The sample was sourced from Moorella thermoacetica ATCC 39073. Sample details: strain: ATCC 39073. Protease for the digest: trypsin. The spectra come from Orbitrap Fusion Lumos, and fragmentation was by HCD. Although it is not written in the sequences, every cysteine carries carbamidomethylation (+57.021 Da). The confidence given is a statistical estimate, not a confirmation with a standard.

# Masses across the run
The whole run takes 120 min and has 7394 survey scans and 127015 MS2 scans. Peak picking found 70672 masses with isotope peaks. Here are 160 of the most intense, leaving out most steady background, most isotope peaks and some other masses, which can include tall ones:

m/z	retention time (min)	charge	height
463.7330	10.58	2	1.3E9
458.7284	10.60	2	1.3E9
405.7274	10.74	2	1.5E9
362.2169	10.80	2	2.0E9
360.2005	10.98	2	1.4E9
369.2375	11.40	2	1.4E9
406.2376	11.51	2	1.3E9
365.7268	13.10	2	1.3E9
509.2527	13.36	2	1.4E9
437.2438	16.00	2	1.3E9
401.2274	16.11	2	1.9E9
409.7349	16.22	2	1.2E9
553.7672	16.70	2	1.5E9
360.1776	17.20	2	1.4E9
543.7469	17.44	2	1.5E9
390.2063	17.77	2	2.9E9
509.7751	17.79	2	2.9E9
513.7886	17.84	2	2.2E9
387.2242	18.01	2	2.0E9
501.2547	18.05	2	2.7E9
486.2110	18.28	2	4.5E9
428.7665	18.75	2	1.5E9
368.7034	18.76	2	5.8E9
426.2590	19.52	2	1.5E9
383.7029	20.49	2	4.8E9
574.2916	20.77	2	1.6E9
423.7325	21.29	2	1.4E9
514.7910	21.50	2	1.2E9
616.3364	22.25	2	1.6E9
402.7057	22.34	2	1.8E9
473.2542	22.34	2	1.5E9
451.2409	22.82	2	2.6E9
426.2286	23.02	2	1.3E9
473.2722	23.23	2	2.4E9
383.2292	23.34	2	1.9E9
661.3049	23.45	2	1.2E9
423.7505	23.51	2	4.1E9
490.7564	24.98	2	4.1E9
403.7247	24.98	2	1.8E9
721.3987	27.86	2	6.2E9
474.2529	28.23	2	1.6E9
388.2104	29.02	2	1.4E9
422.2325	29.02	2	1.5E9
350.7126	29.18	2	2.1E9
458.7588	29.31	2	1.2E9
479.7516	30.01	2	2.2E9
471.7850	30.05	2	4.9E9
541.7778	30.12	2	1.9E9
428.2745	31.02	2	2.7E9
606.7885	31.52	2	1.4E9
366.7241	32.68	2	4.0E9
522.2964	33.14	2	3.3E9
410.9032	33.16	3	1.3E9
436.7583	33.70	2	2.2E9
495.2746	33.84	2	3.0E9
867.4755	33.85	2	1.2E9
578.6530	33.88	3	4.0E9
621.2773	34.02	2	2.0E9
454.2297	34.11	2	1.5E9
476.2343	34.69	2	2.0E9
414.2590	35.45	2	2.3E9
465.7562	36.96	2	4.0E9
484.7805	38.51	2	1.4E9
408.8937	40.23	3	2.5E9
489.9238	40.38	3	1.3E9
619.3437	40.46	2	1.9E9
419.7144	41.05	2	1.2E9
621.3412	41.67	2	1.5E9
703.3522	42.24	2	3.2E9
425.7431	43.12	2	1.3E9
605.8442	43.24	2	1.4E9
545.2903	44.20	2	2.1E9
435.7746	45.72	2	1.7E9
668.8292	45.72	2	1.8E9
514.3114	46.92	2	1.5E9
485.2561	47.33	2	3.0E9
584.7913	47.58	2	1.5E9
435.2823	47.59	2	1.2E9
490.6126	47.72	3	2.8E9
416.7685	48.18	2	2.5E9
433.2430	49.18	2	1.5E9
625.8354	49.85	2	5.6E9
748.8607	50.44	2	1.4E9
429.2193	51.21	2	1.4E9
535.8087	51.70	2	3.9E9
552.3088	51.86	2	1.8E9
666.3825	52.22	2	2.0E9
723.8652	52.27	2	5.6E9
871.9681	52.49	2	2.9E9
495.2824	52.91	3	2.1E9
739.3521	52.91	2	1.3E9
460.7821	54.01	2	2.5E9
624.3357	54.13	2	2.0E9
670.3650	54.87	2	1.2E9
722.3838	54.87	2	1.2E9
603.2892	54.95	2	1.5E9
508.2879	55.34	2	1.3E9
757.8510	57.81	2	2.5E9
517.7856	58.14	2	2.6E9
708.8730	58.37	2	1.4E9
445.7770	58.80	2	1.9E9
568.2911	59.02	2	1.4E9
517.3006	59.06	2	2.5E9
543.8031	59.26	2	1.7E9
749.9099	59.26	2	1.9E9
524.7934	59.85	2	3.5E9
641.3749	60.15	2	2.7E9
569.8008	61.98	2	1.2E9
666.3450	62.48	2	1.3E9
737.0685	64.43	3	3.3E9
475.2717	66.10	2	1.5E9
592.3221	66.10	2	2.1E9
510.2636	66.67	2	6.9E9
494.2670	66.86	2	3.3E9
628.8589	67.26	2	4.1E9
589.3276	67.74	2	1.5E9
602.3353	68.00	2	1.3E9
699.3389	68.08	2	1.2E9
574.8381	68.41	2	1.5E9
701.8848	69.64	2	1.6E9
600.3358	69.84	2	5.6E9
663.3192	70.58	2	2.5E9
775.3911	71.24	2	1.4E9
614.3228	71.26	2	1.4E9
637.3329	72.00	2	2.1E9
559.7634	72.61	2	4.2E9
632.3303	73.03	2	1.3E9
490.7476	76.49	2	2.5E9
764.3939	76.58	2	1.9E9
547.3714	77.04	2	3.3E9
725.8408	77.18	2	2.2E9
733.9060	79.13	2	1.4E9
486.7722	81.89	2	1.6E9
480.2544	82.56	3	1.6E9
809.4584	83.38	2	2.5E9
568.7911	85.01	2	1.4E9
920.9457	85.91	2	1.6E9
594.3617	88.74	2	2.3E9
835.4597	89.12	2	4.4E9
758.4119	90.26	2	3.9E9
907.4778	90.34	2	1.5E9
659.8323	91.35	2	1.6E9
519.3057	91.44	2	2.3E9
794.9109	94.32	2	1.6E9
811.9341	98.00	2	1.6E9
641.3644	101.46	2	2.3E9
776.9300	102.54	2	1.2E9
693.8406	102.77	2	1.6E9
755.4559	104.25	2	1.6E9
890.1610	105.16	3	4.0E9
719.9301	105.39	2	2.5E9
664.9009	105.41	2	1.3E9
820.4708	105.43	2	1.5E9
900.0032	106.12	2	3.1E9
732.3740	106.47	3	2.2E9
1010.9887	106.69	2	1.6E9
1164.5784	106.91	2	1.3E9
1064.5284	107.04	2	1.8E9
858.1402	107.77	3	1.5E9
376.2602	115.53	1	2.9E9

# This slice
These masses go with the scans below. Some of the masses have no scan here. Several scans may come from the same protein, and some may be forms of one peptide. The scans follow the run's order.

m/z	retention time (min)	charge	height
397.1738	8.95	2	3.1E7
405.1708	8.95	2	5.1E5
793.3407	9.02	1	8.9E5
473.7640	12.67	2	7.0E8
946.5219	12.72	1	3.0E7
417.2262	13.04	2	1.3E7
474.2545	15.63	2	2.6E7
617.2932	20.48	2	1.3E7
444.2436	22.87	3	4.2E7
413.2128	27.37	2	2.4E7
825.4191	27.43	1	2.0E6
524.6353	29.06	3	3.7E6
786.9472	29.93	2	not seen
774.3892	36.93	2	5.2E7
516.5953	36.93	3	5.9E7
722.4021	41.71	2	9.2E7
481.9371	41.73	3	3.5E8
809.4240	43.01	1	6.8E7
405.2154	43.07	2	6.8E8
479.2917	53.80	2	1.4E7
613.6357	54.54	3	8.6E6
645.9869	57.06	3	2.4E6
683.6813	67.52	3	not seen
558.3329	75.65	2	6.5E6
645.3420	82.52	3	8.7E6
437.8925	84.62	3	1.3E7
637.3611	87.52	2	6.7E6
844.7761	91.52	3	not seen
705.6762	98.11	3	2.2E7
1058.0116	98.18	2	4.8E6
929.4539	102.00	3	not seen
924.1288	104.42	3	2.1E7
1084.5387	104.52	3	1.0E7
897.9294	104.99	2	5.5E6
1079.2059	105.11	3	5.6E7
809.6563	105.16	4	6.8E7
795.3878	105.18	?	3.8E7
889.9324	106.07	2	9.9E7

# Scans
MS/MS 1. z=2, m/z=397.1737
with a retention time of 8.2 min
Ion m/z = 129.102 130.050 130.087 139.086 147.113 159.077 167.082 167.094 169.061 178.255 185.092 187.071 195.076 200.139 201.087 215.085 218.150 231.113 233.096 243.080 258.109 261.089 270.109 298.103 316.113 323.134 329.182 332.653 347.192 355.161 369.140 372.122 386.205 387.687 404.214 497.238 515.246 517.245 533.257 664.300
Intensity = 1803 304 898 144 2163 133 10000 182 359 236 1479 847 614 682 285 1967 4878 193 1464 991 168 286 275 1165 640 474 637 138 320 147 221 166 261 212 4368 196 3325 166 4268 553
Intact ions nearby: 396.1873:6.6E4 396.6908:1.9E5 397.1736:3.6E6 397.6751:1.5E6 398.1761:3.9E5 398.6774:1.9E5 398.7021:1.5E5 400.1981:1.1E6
Peaks accounted for: y1-H2O at 129.102; y1-NH3 at 130.087; y1 at 147.113; int. EG-CO at 159.077; int. EG-H2O at 169.061; int. EG at 187.071; y2-H2O at 200.139; int. EA at 201.087; y2 at 218.150; a2 at 233.096; b2-H2O at 243.080; int. GEA at 258.109; b2 at 261.089; int. EGE-H2O at 298.103; int. EGE at 316.113; y3-H2O at 329.182; y6++ at 332.653; y3 at 347.192; b3-H2O at 372.122; y4-H2O at 386.205; y4 at 404.214; y5-H2O at 515.246; y5 at 533.257; y6 at 664.300
First choice: EMEGEAK
Chance of being right: 0.99

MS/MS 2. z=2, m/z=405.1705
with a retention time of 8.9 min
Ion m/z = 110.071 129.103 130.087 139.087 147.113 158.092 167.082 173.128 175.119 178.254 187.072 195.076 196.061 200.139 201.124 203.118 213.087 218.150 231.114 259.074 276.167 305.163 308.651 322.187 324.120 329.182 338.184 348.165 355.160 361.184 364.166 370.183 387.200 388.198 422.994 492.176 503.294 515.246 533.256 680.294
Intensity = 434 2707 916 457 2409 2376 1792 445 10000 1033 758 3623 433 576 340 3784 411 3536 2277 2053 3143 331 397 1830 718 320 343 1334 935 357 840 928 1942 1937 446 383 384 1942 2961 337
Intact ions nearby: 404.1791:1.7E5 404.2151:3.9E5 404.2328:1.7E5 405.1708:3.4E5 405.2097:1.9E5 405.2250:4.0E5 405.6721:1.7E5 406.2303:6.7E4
Against scan 1, this peptide measures about 15.99 Da heavier. Shared peaks include that scan's y1, y2 and y5. Shifted by that mass: that scan's y6 to 680.294.
Peaks accounted for: y1-H2O at 129.103; y1-NH3 at 130.087; y1 at 147.113; y2-H2O at 200.139; y2-NH3 at 201.124; b2-CH4SO at 213.087; y2 at 218.150; b2-H2O at 259.074; y3-H2O at 329.182; y5-H2O at 515.246; y5 at 533.256; y6 at 680.294
First choice: EM[Oxidation]EGEAK
Chance of being right: 0.99

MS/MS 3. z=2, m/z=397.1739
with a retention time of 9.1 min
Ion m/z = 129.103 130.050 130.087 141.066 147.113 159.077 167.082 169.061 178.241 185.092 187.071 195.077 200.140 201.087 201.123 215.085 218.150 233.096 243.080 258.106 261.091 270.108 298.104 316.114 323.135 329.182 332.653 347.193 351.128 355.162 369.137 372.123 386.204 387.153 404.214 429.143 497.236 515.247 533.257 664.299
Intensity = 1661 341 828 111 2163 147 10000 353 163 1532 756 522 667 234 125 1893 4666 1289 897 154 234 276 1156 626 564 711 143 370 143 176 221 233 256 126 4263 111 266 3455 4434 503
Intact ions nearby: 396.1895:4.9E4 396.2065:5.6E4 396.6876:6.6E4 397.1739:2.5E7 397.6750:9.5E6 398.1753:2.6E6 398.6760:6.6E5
The same precursor as scan 1. The peaks in common include that scan's b2, y1, y2, y3, y4, y5, y6 and y6++.
Peaks accounted for: y1-H2O at 129.103; y1-NH3 at 130.087; y1 at 147.113; int. EG-CO at 159.077; int. EG-H2O at 169.061; int. EG at 187.071; y2-H2O at 200.140; int. EA at 201.087; y2-NH3 at 201.123; y2 at 218.150; a2 at 233.096; b2-H2O at 243.080; b2 at 261.091; int. EGE-H2O at 298.104; int. EGE at 316.114; y3-H2O at 329.182; y6++ at 332.653; y3 at 347.193; b3-H2O at 372.123; y4-H2O at 386.204; int. EGEA at 387.153; y4 at 404.214; b4-H2O at 429.143; y5-H2O at 515.247; y5 at 533.257; y6 at 664.299
First choice: EMEGEAK
Chance of being right: 0.99

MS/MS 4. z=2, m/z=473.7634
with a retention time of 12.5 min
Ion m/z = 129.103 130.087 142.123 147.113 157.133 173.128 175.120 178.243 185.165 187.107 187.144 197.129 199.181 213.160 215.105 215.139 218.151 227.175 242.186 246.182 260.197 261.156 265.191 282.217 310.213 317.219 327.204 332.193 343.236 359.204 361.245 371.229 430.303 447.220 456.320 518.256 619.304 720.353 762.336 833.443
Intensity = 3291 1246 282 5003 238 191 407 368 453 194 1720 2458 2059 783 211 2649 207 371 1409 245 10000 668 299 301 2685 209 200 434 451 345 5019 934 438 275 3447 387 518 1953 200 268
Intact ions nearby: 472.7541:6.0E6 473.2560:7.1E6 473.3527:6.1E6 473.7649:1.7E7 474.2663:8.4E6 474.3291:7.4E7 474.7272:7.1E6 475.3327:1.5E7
Peaks accounted for: y1-H2O at 129.103; y1-NH3 at 130.087; y1 at 147.113; a2 at 199.181; y2 at 218.151; b2 at 227.175; b3-H2O at 310.213; y3 at 332.193; y4 at 447.220; y5 at 518.256; y6 at 619.304; y7 at 720.353; y8 at 833.443
First choice: IITTADNAK
Chance of being right: 0.99

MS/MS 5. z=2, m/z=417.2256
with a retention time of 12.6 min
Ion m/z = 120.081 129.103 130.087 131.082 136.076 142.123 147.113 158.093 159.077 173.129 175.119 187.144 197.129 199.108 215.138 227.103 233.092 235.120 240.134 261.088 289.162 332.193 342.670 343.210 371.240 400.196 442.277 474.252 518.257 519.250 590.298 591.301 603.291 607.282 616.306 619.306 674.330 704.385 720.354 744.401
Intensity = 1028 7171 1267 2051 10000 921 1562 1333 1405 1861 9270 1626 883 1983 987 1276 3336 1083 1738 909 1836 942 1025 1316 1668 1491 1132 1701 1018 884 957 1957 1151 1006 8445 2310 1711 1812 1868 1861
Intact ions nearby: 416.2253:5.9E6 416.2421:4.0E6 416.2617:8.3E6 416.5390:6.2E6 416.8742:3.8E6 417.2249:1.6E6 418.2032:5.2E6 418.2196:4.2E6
Against scan 4, this peptide measures about 113.08 Da lighter. Recurring here: scan 4's y1, y3, y5, y6 and y7.
Peaks accounted for: y1-H2O at 129.103; y1-NH3 at 130.087; y1 at 147.113; a2 at 187.144; b2-H2O at 197.129; b2 at 215.138; y3 at 332.193; y5 at 518.257; y6 at 619.306; y7 at 720.354
First choice: ITTADNAK
Chance of being right: 0.90

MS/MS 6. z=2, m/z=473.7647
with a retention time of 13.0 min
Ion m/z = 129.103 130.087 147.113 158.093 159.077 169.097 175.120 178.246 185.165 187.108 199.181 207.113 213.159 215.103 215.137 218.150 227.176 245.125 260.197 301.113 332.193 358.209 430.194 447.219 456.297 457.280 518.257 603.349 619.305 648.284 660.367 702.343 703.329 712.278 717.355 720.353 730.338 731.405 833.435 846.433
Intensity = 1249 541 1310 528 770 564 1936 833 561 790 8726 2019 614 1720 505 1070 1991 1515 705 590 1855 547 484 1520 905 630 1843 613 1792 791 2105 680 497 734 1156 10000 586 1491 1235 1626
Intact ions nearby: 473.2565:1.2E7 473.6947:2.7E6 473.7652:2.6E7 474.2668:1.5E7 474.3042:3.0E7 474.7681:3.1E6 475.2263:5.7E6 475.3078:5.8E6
Same precursor as scan 4 and at about the same time. The peaks in common include scan 4's y1, y2, y3, y4, y5, y6, y7 and y8.
Peaks accounted for: y1-H2O at 129.103; y1-NH3 at 130.087; y1 at 147.113; a2 at 199.181; int. IT at 215.137; y2 at 218.150; b2 at 227.176; int. ADN at 301.113; y3 at 332.193; y4-NH3 at 430.194; y4 at 447.219; y5 at 518.257; y6 at 619.305; y7-H2O at 702.343; y7-NH3 at 703.329; y7 at 720.353; y8 at 833.435
First choice: IITTADNAK
Chance of being right: 0.99
Apparently also in the isolation window: VDAGGGGTIAK (2+), giving b2 at 215.103; y7 at 603.349; y8 at 660.367; y9 at 731.405; y10 at 846.433

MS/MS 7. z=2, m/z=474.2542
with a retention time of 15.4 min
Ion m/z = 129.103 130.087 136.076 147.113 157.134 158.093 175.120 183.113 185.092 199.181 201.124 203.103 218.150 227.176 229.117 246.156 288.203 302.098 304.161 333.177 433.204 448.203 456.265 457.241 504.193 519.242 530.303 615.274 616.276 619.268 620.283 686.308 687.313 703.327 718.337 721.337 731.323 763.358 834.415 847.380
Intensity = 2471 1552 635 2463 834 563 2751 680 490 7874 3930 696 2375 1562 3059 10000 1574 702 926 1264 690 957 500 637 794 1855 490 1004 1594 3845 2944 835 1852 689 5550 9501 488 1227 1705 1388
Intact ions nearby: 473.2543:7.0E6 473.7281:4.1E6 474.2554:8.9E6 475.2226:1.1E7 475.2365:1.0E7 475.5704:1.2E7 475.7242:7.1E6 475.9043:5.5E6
Compared with scan 6, this peptide measures about 0.98 Da heavier. Recurring here: that scan's b2, y1 and y2. Moved by the same mass: scan 6's y3 to 333.177, y4 to 448.203, y5 to 519.242, y7 to 721.337, y8 to 834.415.
Peaks accounted for: y1-H2O at 129.103; y1-NH3 at 130.087; y1 at 147.113; int. TT-H2O at 185.092; a2 at 199.181; y2-NH3 at 201.124; int. TT at 203.103; y2 at 218.150; b2 at 227.176; int. ADN[Deamidated] at 302.098; y3 at 333.177; y4 at 448.203; y5 at 519.242; y7-H2O at 703.327; y7 at 721.337; y8 at 834.415
First choice: IITTADN[Deamidated]AK
Chance of being right: 0.99

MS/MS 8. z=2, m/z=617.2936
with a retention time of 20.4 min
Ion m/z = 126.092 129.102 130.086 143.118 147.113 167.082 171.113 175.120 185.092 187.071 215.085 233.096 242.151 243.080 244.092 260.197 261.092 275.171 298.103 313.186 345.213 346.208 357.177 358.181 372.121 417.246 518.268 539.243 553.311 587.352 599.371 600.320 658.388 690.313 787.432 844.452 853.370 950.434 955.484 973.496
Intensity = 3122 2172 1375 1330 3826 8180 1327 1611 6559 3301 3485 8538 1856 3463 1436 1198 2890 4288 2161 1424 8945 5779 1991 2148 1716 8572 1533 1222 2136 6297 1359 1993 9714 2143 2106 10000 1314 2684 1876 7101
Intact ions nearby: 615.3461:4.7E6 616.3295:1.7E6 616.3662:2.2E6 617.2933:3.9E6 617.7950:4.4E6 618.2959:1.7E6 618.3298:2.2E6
Against scan 3, this peptide measures about 440.24 Da heavier. Recurring here: that scan's b2 and y1. Shifted by that mass: scan 3's y2 to 658.388 (y7 here), y3 to 787.432 (y8 here), y4 to 844.452 (y9 here), y5 to 973.496 (y10 here).
Peaks accounted for: immonium K(ac)-NH3 at 126.092; y1-H2O at 129.102; y1-NH3 at 130.086; immonium K(ac) at 143.118; y1 at 147.113; int. EG at 187.071; a2 at 233.096; int. AK[Acetyl] at 242.151; b2-H2O at 243.080; b2 at 261.092; y3 at 275.171; int. AK[Acetyl]A at 313.186; y4 at 346.208; b3-H2O at 372.121; y5 at 417.246; y6 at 587.352; y7 at 658.388; y8 at 787.432; y9 at 844.452; y10-H2O at 955.484; y10 at 973.496
First choice: EMEGEAK[Acetyl]AAGAK
Chance of being right: 0.90

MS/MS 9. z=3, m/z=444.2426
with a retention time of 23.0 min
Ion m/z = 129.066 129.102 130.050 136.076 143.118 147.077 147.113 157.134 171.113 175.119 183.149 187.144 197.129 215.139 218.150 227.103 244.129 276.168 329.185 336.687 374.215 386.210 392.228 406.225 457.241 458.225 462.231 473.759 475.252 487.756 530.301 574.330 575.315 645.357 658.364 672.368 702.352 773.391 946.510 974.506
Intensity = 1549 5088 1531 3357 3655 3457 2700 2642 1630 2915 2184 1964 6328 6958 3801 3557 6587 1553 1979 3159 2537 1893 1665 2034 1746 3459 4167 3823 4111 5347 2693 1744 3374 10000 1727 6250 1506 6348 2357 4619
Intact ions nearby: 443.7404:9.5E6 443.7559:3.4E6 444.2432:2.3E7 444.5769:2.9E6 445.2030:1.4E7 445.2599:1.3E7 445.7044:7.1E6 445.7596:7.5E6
Peaks accounted for: y1-H2O at 129.066; y1-NH3 at 130.050; immonium Y at 136.076; y1 at 147.077; y2-NH3 at 227.103; y2 at 244.129; b7++ at 406.225; b8++ at 487.756; a8 at 946.510; b8 at 974.506
First choice: KESNRPVYIPQ
Chance of being right: 0.90

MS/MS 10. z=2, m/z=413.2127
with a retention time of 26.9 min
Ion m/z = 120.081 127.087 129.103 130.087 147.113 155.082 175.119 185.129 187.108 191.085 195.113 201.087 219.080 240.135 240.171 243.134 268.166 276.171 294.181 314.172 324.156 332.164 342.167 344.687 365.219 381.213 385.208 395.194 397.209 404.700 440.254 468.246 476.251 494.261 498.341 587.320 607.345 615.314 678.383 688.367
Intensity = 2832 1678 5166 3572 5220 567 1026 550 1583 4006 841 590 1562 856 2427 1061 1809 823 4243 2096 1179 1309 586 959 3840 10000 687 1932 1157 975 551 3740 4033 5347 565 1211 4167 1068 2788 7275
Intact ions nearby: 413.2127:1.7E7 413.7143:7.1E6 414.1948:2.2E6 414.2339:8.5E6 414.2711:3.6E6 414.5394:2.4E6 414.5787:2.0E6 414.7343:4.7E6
Peaks accounted for: immonium F at 120.081; y1-H2O at 129.103; y1-NH3 at 130.087; y1 at 147.113; b2-CH4SO at 155.082; int. AI at 185.129; a2 at 191.085; int. EA at 201.087; b2 at 219.080; int. IE at 243.134; b3-CH4SO at 268.166; y2-H2O at 276.171; y2 at 294.181; int. AIE at 314.172; b3 at 332.164; y3 at 365.219; prec-CH4SO++ at 381.213; int. AIEA at 385.208; b4-CH4SO at 397.209; prec-NH3++ at 404.700; b5-CH4SO at 468.246; y4-H2O at 476.251; y4 at 494.261; y5 at 607.345; b6-CH4SO at 615.314; y6 at 678.383
First choice: M[Oxidation]AIEAFK
Chance of being right: 0.99

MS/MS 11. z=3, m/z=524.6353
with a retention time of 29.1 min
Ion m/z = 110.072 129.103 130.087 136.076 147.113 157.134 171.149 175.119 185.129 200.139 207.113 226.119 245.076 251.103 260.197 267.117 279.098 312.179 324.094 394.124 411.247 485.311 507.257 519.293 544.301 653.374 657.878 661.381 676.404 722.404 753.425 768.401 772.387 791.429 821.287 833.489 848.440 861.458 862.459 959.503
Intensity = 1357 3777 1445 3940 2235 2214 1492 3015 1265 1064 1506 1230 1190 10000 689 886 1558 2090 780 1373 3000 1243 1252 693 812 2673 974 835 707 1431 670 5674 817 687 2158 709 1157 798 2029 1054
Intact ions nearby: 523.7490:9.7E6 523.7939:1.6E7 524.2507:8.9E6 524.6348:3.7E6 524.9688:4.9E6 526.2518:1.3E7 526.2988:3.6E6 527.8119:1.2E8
Peaks accounted for: y1-H2O at 129.103; y1-NH3 at 130.087; immonium Y at 136.076; y1 at 147.113; y2 at 260.197; y4 at 485.311; b9++ at 544.301; y11++ at 657.878; y12++ at 722.404
First choice: KESNRPVYIPQIK
Chance of being right: 0.90
Apparently also in the isolation window: DYDEIVHR (2+), giving y1 at 175.119; b2 at 279.098; y2 at 312.179; b3 at 394.124; y3 at 411.247; y5 at 653.374; y6 at 768.401

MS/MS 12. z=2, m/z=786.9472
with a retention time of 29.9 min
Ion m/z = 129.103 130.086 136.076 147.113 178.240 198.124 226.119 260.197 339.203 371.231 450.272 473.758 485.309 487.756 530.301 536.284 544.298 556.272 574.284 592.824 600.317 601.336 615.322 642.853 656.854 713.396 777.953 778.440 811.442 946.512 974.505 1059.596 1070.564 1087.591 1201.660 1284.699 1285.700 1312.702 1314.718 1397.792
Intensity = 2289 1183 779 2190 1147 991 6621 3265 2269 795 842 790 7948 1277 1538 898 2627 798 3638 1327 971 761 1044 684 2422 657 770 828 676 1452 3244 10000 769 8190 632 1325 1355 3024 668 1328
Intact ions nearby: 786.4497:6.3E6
Peaks accounted for: y1-H2O at 129.103; y1-NH3 at 130.086; immonium Y at 136.076; y1 at 147.113; int. PQ-CO at 198.124; int. PQ at 226.119; y2 at 260.197; int. IPQ at 339.203; y3-NH3 at 371.231; y4 at 485.309; b8++ at 487.756; b9++ at 544.298; b10++ at 592.824; b5 at 615.322; b11++ at 656.854; b12++ at 713.396; b7 at 811.442; a8 at 946.512; b8 at 974.505; a9 at 1059.596; b9-NH3 at 1070.564; b9 at 1087.591; a11 at 1284.699; a11 isotope at 1285.700; b11 at 1312.702
First choice: KESNRPVYIPQIK with an M+1 precursor
Chance of being right: 0.98

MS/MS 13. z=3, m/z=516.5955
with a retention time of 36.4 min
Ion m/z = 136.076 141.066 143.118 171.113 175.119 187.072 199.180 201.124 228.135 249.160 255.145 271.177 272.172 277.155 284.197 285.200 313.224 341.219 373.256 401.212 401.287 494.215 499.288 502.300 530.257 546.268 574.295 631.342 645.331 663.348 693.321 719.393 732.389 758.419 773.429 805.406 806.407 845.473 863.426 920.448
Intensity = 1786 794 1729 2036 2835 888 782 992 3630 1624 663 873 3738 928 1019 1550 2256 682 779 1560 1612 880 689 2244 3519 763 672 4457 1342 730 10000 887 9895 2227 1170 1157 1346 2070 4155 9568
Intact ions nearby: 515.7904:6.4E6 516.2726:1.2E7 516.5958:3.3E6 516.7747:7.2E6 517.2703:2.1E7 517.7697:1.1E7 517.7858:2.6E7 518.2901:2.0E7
Peaks accounted for: immonium Y at 136.076; y2-NH3 at 201.124; y7 at 719.393
First choice: HIDYQTATAIESAK
Chance of being right: 0.50

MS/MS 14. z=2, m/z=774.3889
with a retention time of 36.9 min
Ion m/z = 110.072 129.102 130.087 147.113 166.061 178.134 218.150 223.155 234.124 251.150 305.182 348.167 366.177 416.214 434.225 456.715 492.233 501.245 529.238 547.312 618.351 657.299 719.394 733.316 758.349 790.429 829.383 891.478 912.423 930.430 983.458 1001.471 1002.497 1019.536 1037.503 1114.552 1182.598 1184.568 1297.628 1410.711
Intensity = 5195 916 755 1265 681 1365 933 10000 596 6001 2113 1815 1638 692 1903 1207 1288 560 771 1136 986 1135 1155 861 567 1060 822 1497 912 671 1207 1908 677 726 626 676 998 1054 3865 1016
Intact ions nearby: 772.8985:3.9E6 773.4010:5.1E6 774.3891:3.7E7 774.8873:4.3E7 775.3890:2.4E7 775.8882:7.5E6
Peaks accounted for: immonium H at 110.072; y1-H2O at 129.102; y1-NH3 at 130.087; y1 at 147.113; y2 at 218.150; a2 at 223.155; b2 at 251.150; y3 at 305.182; b3-H2O at 348.167; b3 at 366.177; y4-H2O at 416.214; y4 at 434.225; b8-H2O++ at 456.715; b9-H2O++ at 492.233; a4 at 501.245; b4 at 529.238; y5 at 547.312; y6 at 618.351; b5 at 657.299; y7 at 719.394; b6 at 758.349; y8 at 790.429; b7 at 829.383; y9 at 891.478; b8-H2O at 912.423; b8 at 930.430; b9-H2O at 983.458; b9 at 1001.471; y10 at 1019.536; b10 at 1114.552; y11 at 1182.598; y12 at 1297.628; y13 at 1410.711
First choice: HIDYQTATAIESAK
Chance of being right: 0.99

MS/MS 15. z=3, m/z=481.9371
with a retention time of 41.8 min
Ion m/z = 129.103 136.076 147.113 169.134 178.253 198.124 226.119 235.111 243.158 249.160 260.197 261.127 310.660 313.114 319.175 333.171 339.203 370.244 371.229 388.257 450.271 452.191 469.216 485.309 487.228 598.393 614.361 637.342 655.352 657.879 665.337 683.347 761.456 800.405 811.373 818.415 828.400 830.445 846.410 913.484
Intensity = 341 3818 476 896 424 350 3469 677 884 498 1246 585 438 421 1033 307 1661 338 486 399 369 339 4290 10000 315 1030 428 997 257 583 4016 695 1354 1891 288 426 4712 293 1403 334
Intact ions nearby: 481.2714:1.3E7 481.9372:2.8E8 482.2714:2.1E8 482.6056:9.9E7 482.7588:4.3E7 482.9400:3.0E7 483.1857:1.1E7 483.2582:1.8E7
Compared with scan 11, this peptide measures about 128.09 Da lighter. Shared peaks include scan 11's y1, y2, y4 and y11++.
Peaks accounted for: y1-H2O at 129.103; immonium Y at 136.076; y1 at 147.113; int. PQ-CO at 198.124; int. PQ at 226.119; b4-H2O++ at 235.111; y4++ at 243.158; y2 at 260.197; b3-H2O at 313.114; b6-H2O++ at 333.171; int. IPQ at 339.203; y3-H2O at 370.244; y3-NH3 at 371.229; y3 at 388.257; b4-H2O at 469.216; y4 at 485.309; b4 at 487.228; y5 at 598.393; y10++ at 614.361; a6 at 655.352; y11++ at 657.879; b6-H2O at 665.337; b6 at 683.347; y6 at 761.456; a7 at 818.415; b7-H2O at 828.400; b7 at 846.410
First choice: ESNRPVYIPQIK
Chance of being right: 0.99

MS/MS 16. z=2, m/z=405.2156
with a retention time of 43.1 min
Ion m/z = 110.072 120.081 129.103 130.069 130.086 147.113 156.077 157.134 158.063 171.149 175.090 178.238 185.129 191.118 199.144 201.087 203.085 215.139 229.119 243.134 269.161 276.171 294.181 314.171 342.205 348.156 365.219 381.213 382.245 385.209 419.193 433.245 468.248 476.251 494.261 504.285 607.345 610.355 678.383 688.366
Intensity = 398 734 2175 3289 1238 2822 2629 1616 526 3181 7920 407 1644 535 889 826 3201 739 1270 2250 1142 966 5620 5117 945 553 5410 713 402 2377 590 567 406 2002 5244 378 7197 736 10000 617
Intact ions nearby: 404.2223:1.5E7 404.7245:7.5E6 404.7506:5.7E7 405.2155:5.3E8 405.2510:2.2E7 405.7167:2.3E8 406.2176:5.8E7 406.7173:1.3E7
Against scan 10, the neutral mass is about 15.99 Da lighter. The peaks in common include that scan's y1, y2, y3, y4, y5 and y6. Shifted by that mass: that scan's b2 to 203.085.
Peaks accounted for: immonium F at 120.081; y1-H2O at 129.103; y1-NH3 at 130.086; y1 at 147.113; int. AI-CO at 157.134; a2 at 175.090; int. AI at 185.129; int. EA at 201.087; b2 at 203.085; int. IE-CO at 215.139; int. IE at 243.134; y2-H2O at 276.171; y2 at 294.181; int. AIE at 314.171; int. EAF at 348.156; y3 at 365.219; int. AIEA at 385.209; y4-H2O at 476.251; y4 at 494.261; y5 at 607.345; y6 at 678.383
First choice: MAIEAFK
Chance of being right: 0.99

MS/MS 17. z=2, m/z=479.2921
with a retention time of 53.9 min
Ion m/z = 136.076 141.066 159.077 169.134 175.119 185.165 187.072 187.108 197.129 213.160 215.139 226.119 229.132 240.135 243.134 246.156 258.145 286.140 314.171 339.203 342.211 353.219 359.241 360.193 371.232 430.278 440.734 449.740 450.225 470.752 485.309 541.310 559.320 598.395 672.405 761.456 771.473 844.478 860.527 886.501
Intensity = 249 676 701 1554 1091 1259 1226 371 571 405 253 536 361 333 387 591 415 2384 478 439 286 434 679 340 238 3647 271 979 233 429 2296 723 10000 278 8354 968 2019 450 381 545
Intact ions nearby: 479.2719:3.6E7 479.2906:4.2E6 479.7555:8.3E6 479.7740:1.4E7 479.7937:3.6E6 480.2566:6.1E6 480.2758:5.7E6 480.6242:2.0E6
Relative to scan 15, the neutral mass is about 486.22 Da lighter. Shared peaks include scan 15's y4, y5 and y6. Shifted by that mass: scan 15's b6 to 197.129 (b2 here), b7 to 360.193 (b3 here).
Peaks accounted for: immonium Y at 136.076; a2 at 169.134; b2 at 197.129; b3 at 360.193; y3-NH3 at 371.232; y4 at 485.309; y5 at 598.395; y6 at 761.456; y7 at 860.527
First choice: PVYIPQIK
Chance of being right: 0.75

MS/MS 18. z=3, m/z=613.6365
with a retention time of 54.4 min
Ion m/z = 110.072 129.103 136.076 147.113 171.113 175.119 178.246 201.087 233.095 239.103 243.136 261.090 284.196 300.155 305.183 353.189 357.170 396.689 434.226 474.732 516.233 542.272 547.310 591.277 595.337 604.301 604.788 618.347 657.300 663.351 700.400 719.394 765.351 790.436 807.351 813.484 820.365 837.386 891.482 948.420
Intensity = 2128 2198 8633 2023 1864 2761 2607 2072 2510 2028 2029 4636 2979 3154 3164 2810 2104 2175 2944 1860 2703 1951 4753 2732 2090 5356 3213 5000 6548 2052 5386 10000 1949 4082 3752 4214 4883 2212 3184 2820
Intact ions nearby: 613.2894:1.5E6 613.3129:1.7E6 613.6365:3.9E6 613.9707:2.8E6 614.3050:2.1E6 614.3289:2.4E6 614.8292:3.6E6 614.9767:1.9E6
Relative to scan 14, the neutral mass is about 291.12 Da heavier. Recurring here: that scan's y1, y3, y4, y5, y6, y7, y8 and y9. Moved by the same mass: that scan's b2 to 542.272 (b5 here), b3 to 657.300 (b6 here), b4 to 820.365 (b7 here), b5 to 948.420 (b8 here).
Peaks accounted for: immonium H at 110.072; y1-H2O at 129.103; immonium Y at 136.076; y1 at 147.113; int. IE at 243.136; y3 at 305.183; y4 at 434.226; b9-H2O++ at 516.233; b5 at 542.272; y5 at 547.310; y6 at 618.347; b6 at 657.300; y7 at 719.394; y8 at 790.436; b7 at 820.365; y9 at 891.482; b8 at 948.420
First choice: GAYHIDYQTATAIESAK
Chance of being right: 0.99

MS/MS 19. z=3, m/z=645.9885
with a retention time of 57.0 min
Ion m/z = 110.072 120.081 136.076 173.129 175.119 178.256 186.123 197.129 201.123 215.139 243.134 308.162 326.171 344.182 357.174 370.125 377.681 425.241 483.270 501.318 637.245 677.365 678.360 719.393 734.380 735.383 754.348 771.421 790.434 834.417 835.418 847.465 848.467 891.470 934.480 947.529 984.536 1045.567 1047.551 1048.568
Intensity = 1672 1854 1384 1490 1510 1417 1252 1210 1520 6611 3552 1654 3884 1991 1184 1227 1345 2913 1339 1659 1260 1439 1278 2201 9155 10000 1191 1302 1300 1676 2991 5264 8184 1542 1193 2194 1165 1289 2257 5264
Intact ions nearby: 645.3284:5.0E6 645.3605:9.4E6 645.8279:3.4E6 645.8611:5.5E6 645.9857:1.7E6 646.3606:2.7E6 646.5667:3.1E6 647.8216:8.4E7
Compared with scan 18, this peptide measures about 97.06 Da heavier. Shared peaks include scan 18's y7, y8 and y9. Shifted by that mass: that scan's b6 to 754.348 (b7 here).
Peaks accounted for: immonium H at 110.072; immonium Y at 136.076; y2-NH3 at 201.123; b7++ at 377.681; y7 at 719.393; b7 at 754.348; y8 at 790.434; y9 at 891.470
First choice: PGAYHIDYQTATAIESAK
Chance of being right: 0.60

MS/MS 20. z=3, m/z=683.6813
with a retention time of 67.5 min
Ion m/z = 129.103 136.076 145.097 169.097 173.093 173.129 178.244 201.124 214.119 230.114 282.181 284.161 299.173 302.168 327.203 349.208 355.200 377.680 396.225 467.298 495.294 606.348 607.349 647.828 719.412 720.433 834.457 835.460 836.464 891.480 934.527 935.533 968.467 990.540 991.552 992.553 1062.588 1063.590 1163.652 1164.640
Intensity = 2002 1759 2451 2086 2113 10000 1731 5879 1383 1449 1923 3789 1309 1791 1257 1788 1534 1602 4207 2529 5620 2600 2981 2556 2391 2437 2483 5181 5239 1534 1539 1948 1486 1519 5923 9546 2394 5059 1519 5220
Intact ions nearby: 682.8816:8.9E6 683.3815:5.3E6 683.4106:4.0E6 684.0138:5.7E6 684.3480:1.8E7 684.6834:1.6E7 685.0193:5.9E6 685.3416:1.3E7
Peaks accounted for: y1-H2O at 129.103; immonium Y at 136.076; y2-NH3 at 201.124; y9 at 891.480; y18++ at 968.467
First choice: IPGAYHIDYQTATAIESAK
Chance of being right: 0.60

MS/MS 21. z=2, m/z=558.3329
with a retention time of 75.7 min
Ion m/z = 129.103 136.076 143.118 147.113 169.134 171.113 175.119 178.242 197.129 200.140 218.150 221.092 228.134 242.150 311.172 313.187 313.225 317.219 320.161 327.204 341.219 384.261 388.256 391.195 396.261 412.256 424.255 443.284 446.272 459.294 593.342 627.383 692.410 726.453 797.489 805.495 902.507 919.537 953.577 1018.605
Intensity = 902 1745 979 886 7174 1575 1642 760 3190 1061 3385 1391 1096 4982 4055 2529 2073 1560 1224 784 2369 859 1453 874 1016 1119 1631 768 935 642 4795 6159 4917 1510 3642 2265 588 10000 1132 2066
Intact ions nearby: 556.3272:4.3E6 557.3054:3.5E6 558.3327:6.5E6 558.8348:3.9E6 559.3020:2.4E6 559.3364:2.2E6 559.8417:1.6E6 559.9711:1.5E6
Peaks accounted for: a2 at 169.134; y1 at 175.119; b2 at 197.129; int. NL-CO at 200.140; int. NL at 228.134; b3 at 311.172; int. VNL at 327.204; a4 at 396.261; b4 at 424.255; y4 at 446.272; y5 at 593.342; y6 at 692.410; y7 at 805.495; y8-NH3 at 902.507; y8 at 919.537; y9 at 1018.605
First choice: PVNLVFSAIR
Chance of being right: 0.99

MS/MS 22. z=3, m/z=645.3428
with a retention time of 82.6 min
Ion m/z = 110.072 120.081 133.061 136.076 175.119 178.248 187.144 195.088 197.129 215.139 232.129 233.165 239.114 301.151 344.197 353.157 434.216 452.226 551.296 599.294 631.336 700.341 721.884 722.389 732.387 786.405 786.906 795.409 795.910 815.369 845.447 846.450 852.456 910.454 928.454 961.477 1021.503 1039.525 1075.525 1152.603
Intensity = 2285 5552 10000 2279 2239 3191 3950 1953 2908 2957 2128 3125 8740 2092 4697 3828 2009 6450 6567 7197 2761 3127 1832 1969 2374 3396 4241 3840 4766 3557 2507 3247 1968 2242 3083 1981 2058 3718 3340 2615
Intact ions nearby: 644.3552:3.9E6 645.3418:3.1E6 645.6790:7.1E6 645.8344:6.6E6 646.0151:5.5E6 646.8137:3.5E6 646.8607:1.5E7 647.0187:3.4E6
Peaks accounted for: immonium H at 110.072; immonium F at 120.081; y1 at 133.061; int. VP at 197.129; y2 at 232.129; b2 at 239.114; int. VPF at 344.197; b3 at 353.157; b4-H2O at 434.216; b4 at 452.226; b5 at 551.296; b14-H2O++ at 721.884; b14-H2O++ isotope at 722.389; b15-H2O++ at 786.405; b15-H2O++ isotope at 786.906; b7 at 795.409
First choice: THNVVPFGIHASISELVN
Chance of being right: 0.90

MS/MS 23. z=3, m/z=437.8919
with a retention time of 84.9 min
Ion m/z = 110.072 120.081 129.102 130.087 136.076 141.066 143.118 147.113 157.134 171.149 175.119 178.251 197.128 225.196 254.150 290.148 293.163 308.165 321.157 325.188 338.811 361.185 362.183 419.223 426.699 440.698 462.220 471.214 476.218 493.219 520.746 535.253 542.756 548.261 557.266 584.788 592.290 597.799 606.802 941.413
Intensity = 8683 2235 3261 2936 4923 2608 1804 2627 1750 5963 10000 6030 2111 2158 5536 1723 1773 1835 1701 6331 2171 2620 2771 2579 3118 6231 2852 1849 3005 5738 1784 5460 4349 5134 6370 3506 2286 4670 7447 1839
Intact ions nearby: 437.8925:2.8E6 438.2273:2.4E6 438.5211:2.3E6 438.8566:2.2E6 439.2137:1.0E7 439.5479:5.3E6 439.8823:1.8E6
Peaks accounted for: y1-H2O at 129.102; y1-NH3 at 130.087; y1 at 147.113; a2 at 171.149; y10-H2O++ at 548.261; y10++ at 557.266; y11-H2O++ at 597.799; y11++ at 606.802
First choice: VVAGWSLEALTK with a calcium ion in place of two protons (+37.947 Da) (unlocalised)
Chance of being right: 0.40

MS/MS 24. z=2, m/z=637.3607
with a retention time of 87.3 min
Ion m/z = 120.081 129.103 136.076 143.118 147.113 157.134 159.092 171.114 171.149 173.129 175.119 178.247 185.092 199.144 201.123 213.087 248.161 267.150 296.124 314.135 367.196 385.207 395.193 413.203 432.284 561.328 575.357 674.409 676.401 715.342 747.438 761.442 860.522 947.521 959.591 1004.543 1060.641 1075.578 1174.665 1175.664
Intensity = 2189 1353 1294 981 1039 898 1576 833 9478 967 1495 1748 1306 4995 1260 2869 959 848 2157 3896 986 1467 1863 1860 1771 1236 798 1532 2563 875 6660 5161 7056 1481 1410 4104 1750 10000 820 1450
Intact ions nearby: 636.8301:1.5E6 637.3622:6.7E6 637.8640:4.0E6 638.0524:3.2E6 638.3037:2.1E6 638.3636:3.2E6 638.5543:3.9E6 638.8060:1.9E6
Peaks accounted for: y1-H2O at 129.103; int. VA-CO at 143.118; y1 at 147.113; immonium W at 159.092; int. VA at 171.114; a2 at 171.149; int. SL-CO at 173.129; b2 at 199.144; int. SL at 201.123; y2 at 248.161; y4 at 432.284; y5 at 561.328; y6 at 674.409; y7 at 761.442; y8 at 947.521; y9 at 1004.543; y10 at 1075.578
First choice: VVAGWSLEALTK
Chance of being right: 0.99

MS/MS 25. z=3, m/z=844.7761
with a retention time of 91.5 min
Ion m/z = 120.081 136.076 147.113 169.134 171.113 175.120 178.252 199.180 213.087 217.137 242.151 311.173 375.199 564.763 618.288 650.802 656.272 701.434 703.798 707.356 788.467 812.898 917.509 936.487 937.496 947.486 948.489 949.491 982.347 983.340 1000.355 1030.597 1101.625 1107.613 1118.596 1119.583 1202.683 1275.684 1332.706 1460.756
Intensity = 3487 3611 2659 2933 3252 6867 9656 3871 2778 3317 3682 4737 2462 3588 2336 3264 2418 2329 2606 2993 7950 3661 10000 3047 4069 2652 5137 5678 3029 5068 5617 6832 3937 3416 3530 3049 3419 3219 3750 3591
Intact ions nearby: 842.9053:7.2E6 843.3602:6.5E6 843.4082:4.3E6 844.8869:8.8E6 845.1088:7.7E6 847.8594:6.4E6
Peaks accounted for: immonium Y at 136.076; y1 at 175.120; y6 at 701.434; b13-H2O++ at 707.356; y7 at 788.467; y8 at 917.509; y9 at 1030.597; y10 at 1101.625; y11 at 1202.683
First choice: IPGAYHIDYQTATAIESAK[Acetyl]TAIR
Chance of being right: 0.35

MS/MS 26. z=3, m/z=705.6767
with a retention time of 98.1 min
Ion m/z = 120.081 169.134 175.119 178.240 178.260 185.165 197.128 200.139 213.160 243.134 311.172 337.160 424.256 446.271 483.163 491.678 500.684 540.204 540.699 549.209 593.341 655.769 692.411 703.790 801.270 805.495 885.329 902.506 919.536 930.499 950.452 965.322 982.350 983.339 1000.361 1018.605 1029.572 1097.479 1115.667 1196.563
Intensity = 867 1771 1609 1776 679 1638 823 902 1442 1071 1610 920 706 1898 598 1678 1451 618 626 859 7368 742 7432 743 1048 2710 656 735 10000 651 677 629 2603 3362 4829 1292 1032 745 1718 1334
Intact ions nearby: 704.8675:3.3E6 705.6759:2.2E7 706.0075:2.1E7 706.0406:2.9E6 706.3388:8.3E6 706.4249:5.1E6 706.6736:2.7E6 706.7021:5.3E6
Relative to scan 21, this peptide measures about 999.36 Da heavier. Shared peaks include that scan's y1, y4, y5, y6, y7, y8 and y9.
Peaks accounted for: immonium F at 120.081; int. PV-CO at 169.134; y1 at 175.119; int. LV-CO at 185.165; int. PV at 197.128; int. LV at 213.160; int. PVN at 311.172; b3 at 337.160; int. PVNL at 424.256; y4 at 446.271; b9-H2O++ at 491.678; b9++ at 500.684; b10-H2O++ at 540.204; b10-NH3++ at 540.699; b10++ at 549.209; y5 at 593.341; b12++ at 655.769; y6 at 692.411; b13-NH3++ at 703.790; y7 at 805.495; b8 at 885.329; y8-NH3 at 902.506; y8 at 919.536; b9-H2O at 982.350; b9-NH3 at 983.339; b9 at 1000.361; y9 at 1018.605; y10 at 1115.667
First choice: QAHMGMDNDPVNLVFSAIR
Chance of being right: 0.99

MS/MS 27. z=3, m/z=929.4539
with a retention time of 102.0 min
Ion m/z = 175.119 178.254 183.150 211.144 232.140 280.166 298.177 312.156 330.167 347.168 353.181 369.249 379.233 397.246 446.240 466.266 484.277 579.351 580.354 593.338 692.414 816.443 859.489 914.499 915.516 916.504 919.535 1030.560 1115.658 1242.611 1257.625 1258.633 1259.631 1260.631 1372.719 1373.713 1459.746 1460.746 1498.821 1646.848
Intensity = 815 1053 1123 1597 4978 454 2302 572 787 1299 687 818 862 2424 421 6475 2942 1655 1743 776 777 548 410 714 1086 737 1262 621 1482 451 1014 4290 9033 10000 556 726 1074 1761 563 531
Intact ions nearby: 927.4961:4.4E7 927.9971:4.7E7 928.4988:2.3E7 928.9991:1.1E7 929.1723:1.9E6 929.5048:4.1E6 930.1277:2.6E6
Peaks accounted for: y1 at 175.119; b3-H2O at 312.156; b3 at 330.167; y5 at 593.338; y6 at 692.414; y8 at 919.535; y10 at 1115.658; y13 at 1459.746; y13 isotope at 1460.746
First choice: ISELVNQAHMGM[Oxidation]DNDPVNLVFSAIR
Chance of being right: 0.45
Also possible: ISELVNQAHM[Oxidation]GMDNDPVNLVFSAIR, probability 0.45
Too few site-determining ions to place the modification firmly.

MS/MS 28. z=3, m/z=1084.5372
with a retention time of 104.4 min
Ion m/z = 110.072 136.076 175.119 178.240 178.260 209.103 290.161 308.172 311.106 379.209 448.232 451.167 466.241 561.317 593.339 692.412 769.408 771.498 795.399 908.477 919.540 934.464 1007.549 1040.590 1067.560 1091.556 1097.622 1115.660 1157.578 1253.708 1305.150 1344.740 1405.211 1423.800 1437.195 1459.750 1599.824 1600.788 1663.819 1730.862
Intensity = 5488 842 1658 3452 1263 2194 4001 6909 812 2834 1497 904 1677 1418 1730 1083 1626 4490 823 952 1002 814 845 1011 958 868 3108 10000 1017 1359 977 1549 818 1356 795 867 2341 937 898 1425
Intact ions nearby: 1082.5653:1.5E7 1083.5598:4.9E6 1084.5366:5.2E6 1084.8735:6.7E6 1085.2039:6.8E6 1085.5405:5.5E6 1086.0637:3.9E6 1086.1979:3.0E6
Relative to scan 26, this peptide measures about 1136.58 Da heavier. Recurring here: scan 26's y1, y5, y6, y8 and y10.
Peaks accounted for: immonium H at 110.072; y1 at 175.119; int. HA at 209.103; b6++ at 290.161; b3 at 308.172; b4 at 379.209; b5-H2O at 448.232; b5 at 466.241; b6-H2O at 561.317; y5 at 593.339; y6 at 692.412; b8 at 795.399; b9 at 908.477; y8 at 919.540; b10 at 1007.549; y10 at 1115.660; y12 at 1344.740; y26-CH4SO++ at 1405.211; y26++ at 1437.195; y13 at 1459.750; y15-CH4SO at 1599.824; y15 at 1663.819; y16-CH4SO at 1730.862
First choice: GIHASISELVNQAHMGM[Oxidation]DNDPVNLVFSAIR
Chance of being right: 0.80
Also possible: GIHASISELVNQAHM[Oxidation]GMDNDPVNLVFSAIR, probability 0.20
Too few site-determining ions to place the modification firmly.

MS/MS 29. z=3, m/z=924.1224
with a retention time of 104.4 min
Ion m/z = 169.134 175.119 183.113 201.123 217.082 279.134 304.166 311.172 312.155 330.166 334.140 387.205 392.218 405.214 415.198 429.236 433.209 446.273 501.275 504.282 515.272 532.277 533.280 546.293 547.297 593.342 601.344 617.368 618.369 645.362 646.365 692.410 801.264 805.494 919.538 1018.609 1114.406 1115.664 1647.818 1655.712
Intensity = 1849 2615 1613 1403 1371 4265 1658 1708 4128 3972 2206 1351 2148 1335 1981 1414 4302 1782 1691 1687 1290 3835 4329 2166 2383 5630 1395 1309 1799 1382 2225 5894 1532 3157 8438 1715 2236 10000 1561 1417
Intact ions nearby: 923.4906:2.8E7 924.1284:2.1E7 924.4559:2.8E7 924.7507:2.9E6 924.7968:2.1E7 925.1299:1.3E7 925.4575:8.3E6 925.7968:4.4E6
Against scan 26, this peptide measures about 655.34 Da heavier. Shared peaks include scan 26's y1, y4, y5, y6, y7, y8, y9 and y10. Shifted by that mass: that scan's b9 to 1655.712 (b15 here).
Peaks accounted for: y1 at 175.119; b2-H2O at 183.113; b2 at 201.123; int. SE at 217.082; int. PVN at 311.172; b3-H2O at 312.155; b3 at 330.166; int. VFSA at 405.214; int. SELV at 429.236; y4 at 446.273; y5 at 593.342; y6 at 692.410; y7 at 805.494; y8 at 919.538; y9 at 1018.609; y10 at 1115.664; y15 at 1647.818; b15 at 1655.712
First choice: ISELVNQAHMGMDNDPVNLVFSAIR
Chance of being right: 0.90

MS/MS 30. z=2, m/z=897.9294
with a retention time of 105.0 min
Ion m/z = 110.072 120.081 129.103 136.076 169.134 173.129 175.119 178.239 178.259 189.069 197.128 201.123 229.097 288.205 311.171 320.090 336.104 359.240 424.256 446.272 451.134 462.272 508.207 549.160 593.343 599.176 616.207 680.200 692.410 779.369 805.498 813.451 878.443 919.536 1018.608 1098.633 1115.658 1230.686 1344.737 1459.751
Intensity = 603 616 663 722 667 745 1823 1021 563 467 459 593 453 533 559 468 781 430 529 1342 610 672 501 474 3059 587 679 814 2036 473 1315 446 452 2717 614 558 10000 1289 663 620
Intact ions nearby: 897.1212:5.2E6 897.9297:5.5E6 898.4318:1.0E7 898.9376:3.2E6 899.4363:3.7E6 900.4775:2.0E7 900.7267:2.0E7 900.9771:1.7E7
Against scan 26, the neutral mass is about 320.16 Da lighter. The peaks in common include scan 26's y1, y4, y5, y6, y7, y8, y9 and y10. Shifted by that mass: scan 26's b9 to 680.200 (b6 here).
Peaks accounted for: immonium F at 120.081; int. PV-CO at 169.134; y1 at 175.119; b2 at 189.069; int. PV at 197.128; y2 at 288.205; int. PVN at 311.171; int. GM[Oxidation]D at 320.090; b3 at 336.104; y3 at 359.240; int. PVNL at 424.256; y4 at 446.272; b4 at 451.134; y5 at 593.343; b6-CH4SO at 616.207; b6 at 680.200; y6 at 692.410; y7 at 805.498; y8 at 919.536; y9 at 1018.608; y10-NH3 at 1098.633; y10 at 1115.658; y11 at 1230.686; y12 at 1344.737; y13 at 1459.751
First choice: MGM[Oxidation]DNDPVNLVFSAIR
Chance of being right: 0.90
Also possible: M[Oxidation]GMDNDPVNLVFSAIR, probability 0.05
Too few site-determining ions to place the modification firmly.

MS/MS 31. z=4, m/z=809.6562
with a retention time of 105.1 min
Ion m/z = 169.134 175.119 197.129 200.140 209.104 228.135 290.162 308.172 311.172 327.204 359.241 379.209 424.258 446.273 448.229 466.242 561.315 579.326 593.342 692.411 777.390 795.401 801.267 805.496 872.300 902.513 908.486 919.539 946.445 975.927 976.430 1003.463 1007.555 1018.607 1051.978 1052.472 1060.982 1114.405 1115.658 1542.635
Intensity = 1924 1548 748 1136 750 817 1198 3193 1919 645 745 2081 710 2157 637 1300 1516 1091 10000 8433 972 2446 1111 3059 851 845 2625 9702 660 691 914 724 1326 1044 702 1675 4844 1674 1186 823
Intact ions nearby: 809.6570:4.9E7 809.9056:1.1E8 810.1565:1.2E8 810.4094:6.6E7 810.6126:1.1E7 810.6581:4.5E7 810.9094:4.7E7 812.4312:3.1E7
Relative to scan 29, this peptide measures about 465.25 Da heavier. The peaks in common include that scan's y1, y4, y5, y6, y7, y8, y9 and y10. Shifted by that mass: that scan's b3 to 795.401 (b8 here).
Peaks accounted for: int. PV-CO at 169.134; y1 at 175.119; int. PV at 197.129; int. NL-CO at 200.140; int. HA at 209.104; int. NL at 228.135; b3 at 308.172; int. PVN at 311.172; int. LVN at 327.204; y3 at 359.241; b4 at 379.209; int. PVNL at 424.258; y4 at 446.273; b5-H2O at 448.229; b5 at 466.242; b6-H2O at 561.315; b6 at 579.326; y5 at 593.342; y6 at 692.411; b8-H2O at 777.390; b8 at 795.401; y7 at 805.496; y8-NH3 at 902.513; b9 at 908.486; y8 at 919.539; b18++ at 946.445; b19++ at 1003.463; b10 at 1007.555; y9 at 1018.607; b20-H2O++ at 1051.978; b20-NH3++ at 1052.472; b20++ at 1060.982; y10 at 1115.658
First choice: GIHASISELVNQAHMGMDNDPVNLVFSAIR
Chance of being right: 0.99

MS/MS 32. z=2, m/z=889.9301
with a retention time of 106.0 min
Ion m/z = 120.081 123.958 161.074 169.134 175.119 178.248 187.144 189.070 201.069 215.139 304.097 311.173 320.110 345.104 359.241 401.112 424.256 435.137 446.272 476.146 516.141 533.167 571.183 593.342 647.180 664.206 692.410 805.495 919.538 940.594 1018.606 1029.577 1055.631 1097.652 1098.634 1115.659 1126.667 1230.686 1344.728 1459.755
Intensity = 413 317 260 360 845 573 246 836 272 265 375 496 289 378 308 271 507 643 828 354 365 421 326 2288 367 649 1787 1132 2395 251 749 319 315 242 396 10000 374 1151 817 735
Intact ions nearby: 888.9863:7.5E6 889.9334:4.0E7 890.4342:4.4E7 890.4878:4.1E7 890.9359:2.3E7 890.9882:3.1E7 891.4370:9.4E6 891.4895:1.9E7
Compared with scan 30, this peptide measures about 16.00 Da lighter. Recurring here: scan 30's y6, y7, y8, y9, y10, y11, y12 and y13. Shifted by that mass: that scan's b3 to 320.110, b4 to 435.137, b6 to 664.206.
Peaks accounted for: immonium F at 120.081; a2 at 161.074; y1 at 175.119; b2 at 189.070; int. GMD at 304.097; int. PVN at 311.173; b3 at 320.110; int. DND at 345.104; y3 at 359.241; int. PVNL at 424.256; b4 at 435.137; y4 at 446.272; int. MDND at 476.146; y5 at 593.342; b6-NH3 at 647.180; b6 at 664.206; y6 at 692.410; y7 at 805.495; y8 at 919.538; y9 at 1018.606; y10-H2O at 1097.652; y10-NH3 at 1098.634; y10 at 1115.659; y11 at 1230.686; y12 at 1344.728; y13 at 1459.755
First choice: MGMDNDPVNLVFSAIR
Chance of being right: 0.99

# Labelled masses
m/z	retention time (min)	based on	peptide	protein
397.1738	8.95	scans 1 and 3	EMEGEAK	Carbon monoxide dehydrogenase/acetyl-CoA synthase subunit beta (P27989)
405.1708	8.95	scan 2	EM[Oxidation]EGEAK	Carbon monoxide dehydrogenase/acetyl-CoA synthase subunit beta (P27989)
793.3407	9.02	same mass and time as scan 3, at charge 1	EMEGEAK	Carbon monoxide dehydrogenase/acetyl-CoA synthase subunit beta (P27989)
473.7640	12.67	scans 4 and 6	IITTADNAK	Carbon monoxide dehydrogenase/acetyl-CoA synthase subunit beta (P27989)
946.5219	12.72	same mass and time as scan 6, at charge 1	IITTADNAK	Carbon monoxide dehydrogenase/acetyl-CoA synthase subunit beta (P27989)
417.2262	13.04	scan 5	ITTADNAK	Carbon monoxide dehydrogenase/acetyl-CoA synthase subunit beta (P27989)
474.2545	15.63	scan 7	IITTADN[Deamidated]AK	Carbon monoxide dehydrogenase/acetyl-CoA synthase subunit beta (P27989)
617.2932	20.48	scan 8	EMEGEAK[Acetyl]AAGAK	Carbon monoxide dehydrogenase/acetyl-CoA synthase subunit beta (P27989)
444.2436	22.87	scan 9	KESNRPVYIPQ	Carbon monoxide dehydrogenase/acetyl-CoA synthase subunit beta (P27989)
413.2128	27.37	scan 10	M[Oxidation]AIEAFK	Carbon monoxide dehydrogenase/acetyl-CoA synthase subunit beta (P27989)
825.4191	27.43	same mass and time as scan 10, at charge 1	M[Oxidation]AIEAFK	Carbon monoxide dehydrogenase/acetyl-CoA synthase subunit beta (P27989)
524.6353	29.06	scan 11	KESNRPVYIPQIK	Carbon monoxide dehydrogenase/acetyl-CoA synthase subunit beta (P27989)
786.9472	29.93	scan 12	KESNRPVYIPQIK with an M+1 precursor	Carbon monoxide dehydrogenase/acetyl-CoA synthase subunit beta (P27989)
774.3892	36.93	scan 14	HIDYQTATAIESAK	Carbon monoxide dehydrogenase/acetyl-CoA synthase subunit beta (P27989)
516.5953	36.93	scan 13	HIDYQTATAIESAK (only a guess)	Carbon monoxide dehydrogenase/acetyl-CoA synthase subunit beta (P27989), if the peptide is right
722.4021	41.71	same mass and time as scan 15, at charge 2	ESNRPVYIPQIK	Carbon monoxide dehydrogenase/acetyl-CoA synthase subunit beta (P27989)
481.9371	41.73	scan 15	ESNRPVYIPQIK	Carbon monoxide dehydrogenase/acetyl-CoA synthase subunit beta (P27989)
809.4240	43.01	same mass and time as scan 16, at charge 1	MAIEAFK	Carbon monoxide dehydrogenase/acetyl-CoA synthase subunit beta (P27989)
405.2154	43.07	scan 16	MAIEAFK	Carbon monoxide dehydrogenase/acetyl-CoA synthase subunit beta (P27989)
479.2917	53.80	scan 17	PVYIPQIK (uncertain)	Carbon monoxide dehydrogenase/acetyl-CoA synthase subunit beta (P27989), if the peptide is right
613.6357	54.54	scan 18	GAYHIDYQTATAIESAK	Carbon monoxide dehydrogenase/acetyl-CoA synthase subunit beta (P27989)
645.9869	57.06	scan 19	PGAYHIDYQTATAIESAK (uncertain)	Carbon monoxide dehydrogenase/acetyl-CoA synthase subunit beta (P27989), if the peptide is right
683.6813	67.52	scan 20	IPGAYHIDYQTATAIESAK (uncertain)	Carbon monoxide dehydrogenase/acetyl-CoA synthase subunit beta (P27989), if the peptide is right
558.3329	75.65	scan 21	PVNLVFSAIR	Carbon monoxide dehydrogenase/acetyl-CoA synthase subunit beta (P27989)
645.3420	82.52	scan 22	THNVVPFGIHASISELVN	Carbon monoxide dehydrogenase/acetyl-CoA synthase subunit beta (P27989)
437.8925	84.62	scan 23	VVAGWSLEALTK with a calcium ion in place of two protons (+37.947 Da); the site is not settled (only a guess)	Carbon monoxide dehydrogenase/acetyl-CoA synthase subunit beta (P27989), if the peptide is right
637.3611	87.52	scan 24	VVAGWSLEALTK	Carbon monoxide dehydrogenase/acetyl-CoA synthase subunit beta (P27989)
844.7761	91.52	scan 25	IPGAYHIDYQTATAIESAK[Acetyl]TAIR (only a guess)	Carbon monoxide dehydrogenase/acetyl-CoA synthase subunit beta (P27989), if the peptide is right
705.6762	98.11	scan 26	QAHMGMDNDPVNLVFSAIR	Carbon monoxide dehydrogenase/acetyl-CoA synthase subunit beta (P27989)
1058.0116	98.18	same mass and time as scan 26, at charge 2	QAHMGMDNDPVNLVFSAIR	Carbon monoxide dehydrogenase/acetyl-CoA synthase subunit beta (P27989)
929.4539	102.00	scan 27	ISELVNQAHMGM[Oxidation]DNDPVNLVFSAIR (site uncertain)	Carbon monoxide dehydrogenase/acetyl-CoA synthase subunit beta (P27989)
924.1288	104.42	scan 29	ISELVNQAHMGMDNDPVNLVFSAIR	Carbon monoxide dehydrogenase/acetyl-CoA synthase subunit beta (P27989)
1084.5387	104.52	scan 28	GIHASISELVNQAHMGM[Oxidation]DNDPVNLVFSAIR (site uncertain)	Carbon monoxide dehydrogenase/acetyl-CoA synthase subunit beta (P27989)
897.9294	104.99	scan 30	MGM[Oxidation]DNDPVNLVFSAIR (site uncertain)	Carbon monoxide dehydrogenase/acetyl-CoA synthase subunit beta (P27989)
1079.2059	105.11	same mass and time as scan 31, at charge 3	GIHASISELVNQAHMGMDNDPVNLVFSAIR	Carbon monoxide dehydrogenase/acetyl-CoA synthase subunit beta (P27989)
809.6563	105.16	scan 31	GIHASISELVNQAHMGMDNDPVNLVFSAIR	Carbon monoxide dehydrogenase/acetyl-CoA synthase subunit beta (P27989)
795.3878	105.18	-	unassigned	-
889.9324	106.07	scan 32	MGMDNDPVNLVFSAIR	Carbon monoxide dehydrogenase/acetyl-CoA synthase subunit beta (P27989)

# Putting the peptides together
- Scans 1, 2, 3, 4, 5, 6, 7, 8, 9, 10, 11, 12, 14, 15, 16, 18, 21, 22, 24, 26, 27, 28, 29, 30, 31 and 32: 17 peptides of Carbon monoxide dehydrogenase/acetyl-CoA synthase subunit beta (P27989). These scans cover residues 200-236, 297-308, 371-379, 382-398, 403-409, 412-424 and 427-438 of its 674 residues. Scans 13, 17, 19, 20, 23 and 25 may belong here too.